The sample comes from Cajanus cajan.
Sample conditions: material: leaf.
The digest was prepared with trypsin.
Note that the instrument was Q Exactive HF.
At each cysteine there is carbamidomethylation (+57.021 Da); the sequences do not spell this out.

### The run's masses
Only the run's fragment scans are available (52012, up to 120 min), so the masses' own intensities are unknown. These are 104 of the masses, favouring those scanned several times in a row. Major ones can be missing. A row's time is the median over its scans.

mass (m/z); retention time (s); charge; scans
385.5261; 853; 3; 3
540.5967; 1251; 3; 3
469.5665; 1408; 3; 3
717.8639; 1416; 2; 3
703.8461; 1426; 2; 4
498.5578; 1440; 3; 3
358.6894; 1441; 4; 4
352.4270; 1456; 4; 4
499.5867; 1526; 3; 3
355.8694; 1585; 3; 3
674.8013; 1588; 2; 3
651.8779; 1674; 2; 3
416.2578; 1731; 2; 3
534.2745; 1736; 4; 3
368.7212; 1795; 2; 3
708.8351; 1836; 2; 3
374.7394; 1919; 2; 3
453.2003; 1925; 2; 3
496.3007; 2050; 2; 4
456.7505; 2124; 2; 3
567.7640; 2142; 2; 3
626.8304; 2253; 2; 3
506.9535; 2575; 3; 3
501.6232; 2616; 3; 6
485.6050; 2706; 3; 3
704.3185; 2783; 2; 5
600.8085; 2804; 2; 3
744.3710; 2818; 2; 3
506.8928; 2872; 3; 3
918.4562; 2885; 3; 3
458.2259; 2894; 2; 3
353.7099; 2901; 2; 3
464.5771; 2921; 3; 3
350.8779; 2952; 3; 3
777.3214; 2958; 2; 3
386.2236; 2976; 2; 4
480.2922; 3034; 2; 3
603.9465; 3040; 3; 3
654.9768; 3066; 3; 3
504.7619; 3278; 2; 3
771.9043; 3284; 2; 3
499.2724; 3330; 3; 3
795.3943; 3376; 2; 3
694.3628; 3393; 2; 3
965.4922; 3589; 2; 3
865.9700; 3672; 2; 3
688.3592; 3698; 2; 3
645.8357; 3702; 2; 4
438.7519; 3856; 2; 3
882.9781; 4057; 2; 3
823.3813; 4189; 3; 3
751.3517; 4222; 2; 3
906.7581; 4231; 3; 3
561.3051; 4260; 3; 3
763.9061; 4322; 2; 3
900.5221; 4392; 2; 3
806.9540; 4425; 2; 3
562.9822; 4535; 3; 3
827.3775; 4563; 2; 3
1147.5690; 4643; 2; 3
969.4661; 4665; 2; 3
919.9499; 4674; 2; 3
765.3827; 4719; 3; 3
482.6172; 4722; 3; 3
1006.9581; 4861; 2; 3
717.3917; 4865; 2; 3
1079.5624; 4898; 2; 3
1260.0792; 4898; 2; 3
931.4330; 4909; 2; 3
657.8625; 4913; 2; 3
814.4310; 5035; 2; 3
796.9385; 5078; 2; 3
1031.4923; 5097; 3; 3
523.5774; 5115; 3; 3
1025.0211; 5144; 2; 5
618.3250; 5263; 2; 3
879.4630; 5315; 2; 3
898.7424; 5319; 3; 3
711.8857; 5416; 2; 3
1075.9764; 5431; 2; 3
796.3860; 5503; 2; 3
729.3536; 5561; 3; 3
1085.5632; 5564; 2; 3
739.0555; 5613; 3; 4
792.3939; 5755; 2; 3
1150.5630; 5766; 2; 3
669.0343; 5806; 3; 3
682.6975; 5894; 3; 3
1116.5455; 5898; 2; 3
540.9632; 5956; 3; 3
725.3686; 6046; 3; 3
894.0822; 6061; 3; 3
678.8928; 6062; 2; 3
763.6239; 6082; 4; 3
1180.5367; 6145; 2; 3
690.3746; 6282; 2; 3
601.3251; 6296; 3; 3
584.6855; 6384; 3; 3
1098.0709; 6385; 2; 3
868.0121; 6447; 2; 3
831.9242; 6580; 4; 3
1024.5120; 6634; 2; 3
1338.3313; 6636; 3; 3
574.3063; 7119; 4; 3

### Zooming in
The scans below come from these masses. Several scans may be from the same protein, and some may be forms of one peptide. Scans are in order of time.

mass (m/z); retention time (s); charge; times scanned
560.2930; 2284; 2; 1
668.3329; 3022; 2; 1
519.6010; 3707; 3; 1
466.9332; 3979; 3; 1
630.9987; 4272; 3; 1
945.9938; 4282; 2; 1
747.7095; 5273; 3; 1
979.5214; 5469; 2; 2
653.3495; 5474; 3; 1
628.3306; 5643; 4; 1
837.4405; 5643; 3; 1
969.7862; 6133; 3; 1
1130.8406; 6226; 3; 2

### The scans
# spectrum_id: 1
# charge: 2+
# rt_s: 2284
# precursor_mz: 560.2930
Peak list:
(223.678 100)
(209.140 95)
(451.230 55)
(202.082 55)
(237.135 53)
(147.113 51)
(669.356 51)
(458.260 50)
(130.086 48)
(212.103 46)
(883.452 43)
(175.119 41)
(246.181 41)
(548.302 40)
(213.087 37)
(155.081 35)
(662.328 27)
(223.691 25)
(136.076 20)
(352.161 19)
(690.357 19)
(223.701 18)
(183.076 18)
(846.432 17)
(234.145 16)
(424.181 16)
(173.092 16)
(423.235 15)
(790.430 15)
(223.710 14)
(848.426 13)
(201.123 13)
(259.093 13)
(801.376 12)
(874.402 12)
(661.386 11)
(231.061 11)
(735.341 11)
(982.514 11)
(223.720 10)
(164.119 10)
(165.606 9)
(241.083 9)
Assigned peaks:
147.113  y1+
246.181  y2+
458.260  y4+
669.356  y6+
883.452  y8+
982.514  y9+
237.135  b2+
352.161  b3+
451.230  b4+
662.328  b6+
874.402  b8+
130.086  y1-NH3+
209.140  a2+
423.235  a4+
212.103  internal PN
213.087  internal PD
424.181  internal PNPD
Shortlist:
  HVDVPNPDVK (secure)

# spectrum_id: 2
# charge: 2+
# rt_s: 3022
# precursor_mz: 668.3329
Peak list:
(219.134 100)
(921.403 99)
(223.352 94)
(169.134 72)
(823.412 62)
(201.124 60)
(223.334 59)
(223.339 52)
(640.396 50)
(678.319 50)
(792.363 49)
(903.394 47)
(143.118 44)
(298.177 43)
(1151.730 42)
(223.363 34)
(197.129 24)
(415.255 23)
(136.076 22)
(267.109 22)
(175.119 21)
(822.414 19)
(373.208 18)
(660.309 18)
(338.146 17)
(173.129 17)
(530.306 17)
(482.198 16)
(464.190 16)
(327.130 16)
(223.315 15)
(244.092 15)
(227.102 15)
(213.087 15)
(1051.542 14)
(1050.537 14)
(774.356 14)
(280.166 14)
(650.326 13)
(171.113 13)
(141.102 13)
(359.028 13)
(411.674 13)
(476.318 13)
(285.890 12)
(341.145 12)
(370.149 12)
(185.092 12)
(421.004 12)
Assigned peaks:
219.134  y2+
415.255  y4+
267.109  b2+
338.146  b3+
482.198  b5+
678.319  b7+
792.363  b8+
921.403  b9+
201.124  y2-H2O+
1051.542  y11-H2O+
464.190  b5-H2O+
660.309  b7-H2O+
774.356  b8-H2O+
903.394  b9-H2O+
650.326  a7+
280.166  internal PVT-H2O
298.177  internal PVT
341.145  internal NEP
Shortlist:
  EHASGPVNEPVTV (probable)

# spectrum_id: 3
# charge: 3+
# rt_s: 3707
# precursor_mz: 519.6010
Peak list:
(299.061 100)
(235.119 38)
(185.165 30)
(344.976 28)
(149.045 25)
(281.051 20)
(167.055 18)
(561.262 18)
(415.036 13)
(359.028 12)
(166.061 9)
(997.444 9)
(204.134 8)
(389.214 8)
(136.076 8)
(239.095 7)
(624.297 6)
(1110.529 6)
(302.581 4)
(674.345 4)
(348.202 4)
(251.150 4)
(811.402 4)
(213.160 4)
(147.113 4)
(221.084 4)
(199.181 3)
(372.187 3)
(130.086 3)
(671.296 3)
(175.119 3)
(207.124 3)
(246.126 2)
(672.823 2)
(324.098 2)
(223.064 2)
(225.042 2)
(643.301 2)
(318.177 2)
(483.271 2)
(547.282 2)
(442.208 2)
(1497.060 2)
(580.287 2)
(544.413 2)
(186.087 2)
Assigned peaks:
147.113  y1+
204.134  y2+
318.177  y3+
389.214  y4+
561.262  y6+
674.345  y7+
997.444  y9+
1110.529  y10+
624.297  y11++
672.823  y12++
213.160  b2+
130.086  y1-NH3+
372.187  y4-NH3+
185.165  a2+
348.202  internal PHL
671.296  internal PHLYC
136.076  Imm-Y
Shortlist:
  LVPHLYCIGDANGK (secure)

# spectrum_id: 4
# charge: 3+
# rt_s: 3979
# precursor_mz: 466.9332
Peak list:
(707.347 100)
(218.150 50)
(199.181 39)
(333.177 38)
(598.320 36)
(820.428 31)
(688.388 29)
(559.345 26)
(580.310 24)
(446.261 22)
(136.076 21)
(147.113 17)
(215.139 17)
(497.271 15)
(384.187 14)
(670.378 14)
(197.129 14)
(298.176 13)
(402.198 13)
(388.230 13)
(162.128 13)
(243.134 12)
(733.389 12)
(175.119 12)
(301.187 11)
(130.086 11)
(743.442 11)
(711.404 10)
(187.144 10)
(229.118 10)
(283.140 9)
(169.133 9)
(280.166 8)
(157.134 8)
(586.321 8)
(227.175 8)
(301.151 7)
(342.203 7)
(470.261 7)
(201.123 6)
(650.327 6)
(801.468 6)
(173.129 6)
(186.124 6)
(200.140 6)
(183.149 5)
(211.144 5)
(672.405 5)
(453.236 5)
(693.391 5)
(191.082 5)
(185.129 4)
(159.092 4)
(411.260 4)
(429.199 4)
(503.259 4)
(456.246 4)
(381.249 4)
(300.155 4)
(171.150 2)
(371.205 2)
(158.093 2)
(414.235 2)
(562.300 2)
Assigned peaks:
147.113  y1+
218.150  y2+
333.177  y3+
446.261  y4+
559.345  y5+
688.388  y6+
801.468  y7+
301.151  b3+
497.271  b5+
598.320  b6+
711.404  b7+
130.086  y1-NH3+
200.140  y2-H2O+
201.123  y2-NH3+
670.378  y6-H2O+
283.140  b3-H2O+
580.310  b6-H2O+
693.391  b7-H2O+
280.166  internal PVT-H2O
298.176  internal PVT
300.155  internal IDA
342.203  internal LID
411.260  internal PVTI
Shortlist:
  DGKPVTIELIDAK (secure)
Another precursor seems to contribute: IIGFDNVR (2+, m/z 467.26): y1+ 175.119, b2+ 227.175, y3+ 388.230, y4+ 503.259, y5+ 650.327, y6+ 707.347, y7+ 820.428

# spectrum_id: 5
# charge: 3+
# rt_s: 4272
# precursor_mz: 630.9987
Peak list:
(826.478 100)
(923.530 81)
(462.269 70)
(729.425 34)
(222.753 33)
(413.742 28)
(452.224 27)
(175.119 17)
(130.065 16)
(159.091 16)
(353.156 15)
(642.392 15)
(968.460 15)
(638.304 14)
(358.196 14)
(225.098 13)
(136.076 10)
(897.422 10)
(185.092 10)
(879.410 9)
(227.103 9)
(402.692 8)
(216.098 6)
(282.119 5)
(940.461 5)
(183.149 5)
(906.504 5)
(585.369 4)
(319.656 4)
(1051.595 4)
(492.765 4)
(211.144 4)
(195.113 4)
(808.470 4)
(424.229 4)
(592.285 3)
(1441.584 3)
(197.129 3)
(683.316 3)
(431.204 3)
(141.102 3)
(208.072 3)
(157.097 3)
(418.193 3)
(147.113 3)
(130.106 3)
Assigned peaks:
175.119  y1+
585.369  y5+
642.392  y6+
729.425  y7+
826.478  y8+
413.742  y8++
923.530  y9+
462.269  y9++
1051.595  y11+
225.098  b2+
282.119  b3+
353.156  b4+
452.224  b5+
638.304  b6+
319.656  b6++
897.422  b9+
968.460  b10+
808.470  y8-H2O+
906.504  y9-NH3+
879.410  b9-H2O+
424.229  a5+
940.461  a10+
157.097  internal PS-CO
183.149  internal PL-CO
185.092  internal PS
195.113  internal PP
211.144  internal PL
159.091  Imm-W
Shortlist:
  SHGAVWTTGAPPSGPLSLR (secure)

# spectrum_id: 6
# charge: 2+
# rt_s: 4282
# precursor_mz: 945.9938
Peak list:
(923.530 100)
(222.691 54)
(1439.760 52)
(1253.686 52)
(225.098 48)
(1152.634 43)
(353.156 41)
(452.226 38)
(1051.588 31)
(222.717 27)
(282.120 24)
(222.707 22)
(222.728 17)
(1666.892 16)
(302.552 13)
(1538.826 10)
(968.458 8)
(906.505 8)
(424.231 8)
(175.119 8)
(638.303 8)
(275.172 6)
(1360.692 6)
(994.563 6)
Same neutral mass as scan 5, in a different charge state and at about the same time. Recurring here: scan 5's b3+, b4+, b5+, b6+, b10+, y1+, y9+ and y11+.
Assigned peaks:
175.119  y1+
923.530  y9+
994.563  y10+
1051.588  y11+
1152.634  y12+
1253.686  y13+
1439.760  y14+
1538.826  y15+
1666.892  y17+
225.098  b2+
282.120  b3+
353.156  b4+
452.226  b5+
638.303  b6+
968.458  b10+
906.505  y9-NH3+
424.231  a5+
Shortlist:
  SHGAVWTTGAPPSGPLSLR (secure)

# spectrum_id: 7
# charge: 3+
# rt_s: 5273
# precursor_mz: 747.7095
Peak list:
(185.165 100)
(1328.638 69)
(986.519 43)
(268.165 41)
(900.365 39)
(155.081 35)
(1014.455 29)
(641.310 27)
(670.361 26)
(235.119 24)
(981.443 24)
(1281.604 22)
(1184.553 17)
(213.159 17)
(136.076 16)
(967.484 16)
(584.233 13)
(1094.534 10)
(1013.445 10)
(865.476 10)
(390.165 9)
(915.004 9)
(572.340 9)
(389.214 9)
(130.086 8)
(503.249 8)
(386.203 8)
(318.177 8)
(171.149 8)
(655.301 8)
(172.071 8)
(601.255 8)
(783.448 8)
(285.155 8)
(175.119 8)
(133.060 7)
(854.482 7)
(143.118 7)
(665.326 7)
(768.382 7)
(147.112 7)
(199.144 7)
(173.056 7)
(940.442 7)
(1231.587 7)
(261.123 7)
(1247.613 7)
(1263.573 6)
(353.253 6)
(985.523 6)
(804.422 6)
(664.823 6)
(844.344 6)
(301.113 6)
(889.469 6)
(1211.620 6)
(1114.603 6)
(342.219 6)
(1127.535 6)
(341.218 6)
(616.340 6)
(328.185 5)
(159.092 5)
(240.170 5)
Assigned peaks:
147.112  y1+
318.177  y3+
389.214  y4+
981.443  y9+
1094.534  y10+
1231.587  y11+
1328.638  y12+
664.823  y12++
213.159  b2+
328.185  b3+
130.086  y1-NH3+
185.165  a2+
285.155  internal GNL
301.113  internal DAN
655.301  internal PHLFC
768.382  internal PHLFCI
665.326  y12++ isotope
Shortlist:
  VIDSNGNLVPHLFCIGDANGK picked at isotope +1 (probable)

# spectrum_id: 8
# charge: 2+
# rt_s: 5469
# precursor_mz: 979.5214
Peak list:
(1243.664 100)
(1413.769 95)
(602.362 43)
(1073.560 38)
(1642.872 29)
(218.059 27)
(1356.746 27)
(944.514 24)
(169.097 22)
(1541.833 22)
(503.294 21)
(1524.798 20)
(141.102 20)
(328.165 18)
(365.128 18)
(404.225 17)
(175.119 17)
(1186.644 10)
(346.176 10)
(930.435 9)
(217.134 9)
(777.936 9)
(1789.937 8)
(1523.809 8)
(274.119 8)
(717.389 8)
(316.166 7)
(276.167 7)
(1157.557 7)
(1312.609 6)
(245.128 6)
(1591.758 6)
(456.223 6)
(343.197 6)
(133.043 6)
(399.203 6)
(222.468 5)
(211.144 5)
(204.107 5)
Assigned peaks:
175.119  y1+
404.225  y3+
503.294  y4+
602.362  y5+
717.389  y6+
944.514  y8+
1073.560  y9+
1186.644  y10+
1243.664  y11+
1356.746  y12+
1413.769  y13+
1541.833  y14+
1642.872  y15+
1789.937  y16+
169.097  b2+
316.166  b3+
1523.809  y14-H2O+
1524.798  y14-NH3+
399.203  b4-H2O+
141.102  a2+
217.134  internal PF-CO
245.128  internal PF
328.165  internal PFT-H2O
346.176  internal PFT
Shortlist:
  APFTQGLGLENIDVVTQR (secure)

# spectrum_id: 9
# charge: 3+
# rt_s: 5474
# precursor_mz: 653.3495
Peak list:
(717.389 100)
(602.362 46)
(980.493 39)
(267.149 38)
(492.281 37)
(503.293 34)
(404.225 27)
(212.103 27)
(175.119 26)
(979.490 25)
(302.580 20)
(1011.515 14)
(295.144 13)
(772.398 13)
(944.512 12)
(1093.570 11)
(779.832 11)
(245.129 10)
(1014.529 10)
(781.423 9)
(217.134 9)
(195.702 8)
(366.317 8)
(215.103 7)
The same neutral mass as scan 8, in a different charge state and at about the same time. Recurring here: scan 8's y1+, y3+, y4+, y5+, y6+ and y8+.
Assigned peaks:
175.119  y1+
404.225  y3+
503.293  y4+
602.362  y5+
717.389  y6+
944.512  y8+
772.398  b8+
1014.529  b10+
215.103  internal DV
217.134  internal PF-CO
245.129  internal PF
Shortlist:
  APFTQGLGLENIDVVTQR (probable)

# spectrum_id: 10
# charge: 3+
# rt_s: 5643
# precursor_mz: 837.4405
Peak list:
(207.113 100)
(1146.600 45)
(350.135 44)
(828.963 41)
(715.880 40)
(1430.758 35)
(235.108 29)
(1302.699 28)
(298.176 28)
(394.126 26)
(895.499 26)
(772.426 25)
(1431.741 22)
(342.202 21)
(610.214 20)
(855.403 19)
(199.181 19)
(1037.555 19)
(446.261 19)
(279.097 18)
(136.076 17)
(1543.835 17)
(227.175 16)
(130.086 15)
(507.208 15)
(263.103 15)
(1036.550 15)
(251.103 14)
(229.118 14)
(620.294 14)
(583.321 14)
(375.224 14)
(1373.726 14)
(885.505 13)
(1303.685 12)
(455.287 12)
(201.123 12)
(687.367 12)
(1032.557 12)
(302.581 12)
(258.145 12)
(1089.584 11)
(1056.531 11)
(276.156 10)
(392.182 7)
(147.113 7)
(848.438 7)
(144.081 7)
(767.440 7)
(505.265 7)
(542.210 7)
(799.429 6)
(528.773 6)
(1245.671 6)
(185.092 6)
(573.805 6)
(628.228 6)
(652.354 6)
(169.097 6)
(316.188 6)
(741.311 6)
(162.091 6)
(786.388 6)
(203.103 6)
Assigned peaks:
147.113  y1+
276.156  y2+
375.224  y3+
446.261  y4+
583.321  y5+
767.440  y7+
895.499  y9+
1032.557  y10+
1089.584  y11+
1146.600  y12+
573.805  y12++
1245.671  y13+
1302.699  y14+
1373.726  y15+
687.367  y15++
1430.758  y16+
715.880  y16++
1543.835  y17+
772.426  y17++
828.963  y18++
885.505  y19++
235.108  b2+
350.135  b3+
628.228  b5+
741.311  b6+
130.086  y1-NH3+
258.145  y2-H2O+
610.214  b5-H2O+
207.113  a2+
199.181  internal LL-CO
201.123  internal DL-CO
227.175  internal LL
229.118  internal DL
251.103  internal DY-CO
263.103  internal FD
279.097  internal DY
342.202  internal DLL
392.182  internal YDL
394.126  internal DYD
455.287  internal DLLI
505.265  internal YDLL
507.208  internal DYDL
136.076  Imm-Y
Shortlist:
  SFDYDLLIIGAGVGGHGAALHAVEK (secure)

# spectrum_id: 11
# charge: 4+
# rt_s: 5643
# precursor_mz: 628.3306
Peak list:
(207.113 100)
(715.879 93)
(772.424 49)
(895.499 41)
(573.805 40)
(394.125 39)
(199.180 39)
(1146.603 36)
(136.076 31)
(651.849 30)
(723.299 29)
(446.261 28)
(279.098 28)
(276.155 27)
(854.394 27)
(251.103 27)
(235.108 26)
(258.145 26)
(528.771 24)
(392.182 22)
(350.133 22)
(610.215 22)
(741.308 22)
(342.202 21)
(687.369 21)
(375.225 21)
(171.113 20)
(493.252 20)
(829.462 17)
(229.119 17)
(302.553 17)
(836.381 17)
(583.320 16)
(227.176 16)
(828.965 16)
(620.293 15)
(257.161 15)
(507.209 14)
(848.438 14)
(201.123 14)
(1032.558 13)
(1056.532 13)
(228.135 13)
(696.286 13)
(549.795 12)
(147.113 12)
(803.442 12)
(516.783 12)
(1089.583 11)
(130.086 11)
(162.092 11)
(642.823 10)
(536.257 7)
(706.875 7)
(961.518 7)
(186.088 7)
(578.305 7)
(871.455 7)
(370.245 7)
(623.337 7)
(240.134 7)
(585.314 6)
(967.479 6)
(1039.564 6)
Same neutral mass as scan 10, in a different charge state and at about the same time. The peaks in common include scan 10's y10+, y11+, y12+, y12++, y15++, y16++, y17++ and y18++.
Assigned peaks:
147.113  y1+
276.155  y2+
375.225  y3+
446.261  y4+
583.320  y5+
895.499  y9+
1032.558  y10+
516.783  y10++
1089.583  y11+
1146.603  y12+
573.805  y12++
623.337  y13++
651.849  y14++
687.369  y15++
715.879  y16++
772.424  y17++
828.965  y18++
235.108  b2+
350.133  b3+
741.308  b6+
854.394  b7+
967.479  b8+
130.086  y1-NH3+
258.145  y2-H2O+
706.875  y16-H2O++
610.215  b5-H2O+
723.299  b6-H2O+
836.381  b7-H2O+
207.113  a2+
171.113  internal IG
186.088  internal GAG
199.180  internal LL-CO
201.123  internal DL-CO
227.176  internal LL
228.135  internal AGV
229.119  internal DL
251.103  internal DY-CO
279.098  internal DY
342.202  internal DLL
392.182  internal YDL
394.125  internal DYD
507.209  internal DYDL
136.076  Imm-Y
829.462  y18++ isotope
Shortlist:
  SFDYDLLIIGAGVGGHGAALHAVEK (secure)

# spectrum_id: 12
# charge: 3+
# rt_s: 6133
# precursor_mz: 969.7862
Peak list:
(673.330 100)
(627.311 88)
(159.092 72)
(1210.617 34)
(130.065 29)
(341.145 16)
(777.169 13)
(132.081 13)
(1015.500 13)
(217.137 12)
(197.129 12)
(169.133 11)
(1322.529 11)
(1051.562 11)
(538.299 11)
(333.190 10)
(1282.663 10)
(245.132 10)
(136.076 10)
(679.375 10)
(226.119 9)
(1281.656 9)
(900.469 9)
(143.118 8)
Assigned peaks:
333.190  y2+
673.330  y5+
1210.617  y10+
1281.656  y11+
245.132  b2+
217.137  a2+
169.133  internal PV-CO
197.129  internal PV
226.119  internal PQ
341.145  internal PQD
538.299  internal PVNNI
159.092  Imm-W
1282.663  y11+ isotope
Shortlist:
  MLFSAEEEGDETWVAPVNNIPQDWK picked at isotope +2 (probable)

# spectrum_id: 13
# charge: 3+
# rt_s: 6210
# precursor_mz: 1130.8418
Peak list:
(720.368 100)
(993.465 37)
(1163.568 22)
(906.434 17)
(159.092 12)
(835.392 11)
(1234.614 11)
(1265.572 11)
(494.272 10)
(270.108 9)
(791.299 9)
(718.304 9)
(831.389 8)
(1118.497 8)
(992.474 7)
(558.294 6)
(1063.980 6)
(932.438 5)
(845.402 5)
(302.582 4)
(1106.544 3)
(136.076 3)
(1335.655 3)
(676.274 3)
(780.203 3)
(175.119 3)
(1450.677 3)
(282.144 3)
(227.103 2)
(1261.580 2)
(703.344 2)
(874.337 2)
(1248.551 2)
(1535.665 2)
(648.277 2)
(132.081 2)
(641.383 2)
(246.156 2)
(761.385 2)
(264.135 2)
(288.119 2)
Assigned peaks: -
Shortlist: no confident match

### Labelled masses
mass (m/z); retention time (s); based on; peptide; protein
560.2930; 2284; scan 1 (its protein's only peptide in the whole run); HVDVPNPDVK; AAA+ ATPase domain-containing protein (A0A151TZ22) (rests on one peptide)
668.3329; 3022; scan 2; EHASGPVNEPVTV; a variant or close relative of dihydrolipoyl dehydrogenase (A0A151SSU6)
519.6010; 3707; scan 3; LVPHLYCIGDANGK; dihydrolipoyl dehydrogenase (A0A151SSU6)
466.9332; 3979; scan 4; DGKPVTIELIDAK; a variant or close relative of dihydrolipoyl dehydrogenase (A0A151SSU6)
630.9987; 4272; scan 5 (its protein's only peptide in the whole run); SHGAVWTTGAPPSGPLSLR; Expansin-like B1 (A0A151R359) (rests on one peptide)
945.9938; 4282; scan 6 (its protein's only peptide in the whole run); SHGAVWTTGAPPSGPLSLR; Expansin-like B1 (A0A151R359) (rests on one peptide)
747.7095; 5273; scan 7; VIDSNGNLVPHLFCIGDANGK picked at isotope +1; a variant or close relative of dihydrolipoyl dehydrogenase (A0A151SSU6)
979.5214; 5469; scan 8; APFTQGLGLENIDVVTQR; dihydrolipoyl dehydrogenase (A0A151SSU6)
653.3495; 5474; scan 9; APFTQGLGLENIDVVTQR; dihydrolipoyl dehydrogenase (A0A151SSU6)
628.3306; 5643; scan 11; SFDYDLLIIGAGVGGHGAALHAVEK; dihydrolipoyl dehydrogenase (A0A151SSU6)
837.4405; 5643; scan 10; SFDYDLLIIGAGVGGHGAALHAVEK; dihydrolipoyl dehydrogenase (A0A151SSU6)
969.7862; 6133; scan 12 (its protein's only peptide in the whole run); MLFSAEEEGDETWVAPVNNIPQDWK picked at isotope +2; Expansin-like B1 (A0A151R359) (rests on one peptide)
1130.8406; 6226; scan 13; unlabelled; -

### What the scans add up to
- Scans 2, 3, 4, 7, 8, 9, 10 and 11: 6 peptides of dihydrolipoyl dehydrogenase (KK1_004184, A0A151SSU6) or of its close relatives.
- Scans 5, 6 and 12: 2 peptides of Expansin-like B1 (KK1_041828, A0A151R359). These scans cover residues 199-242 of its 255 residues.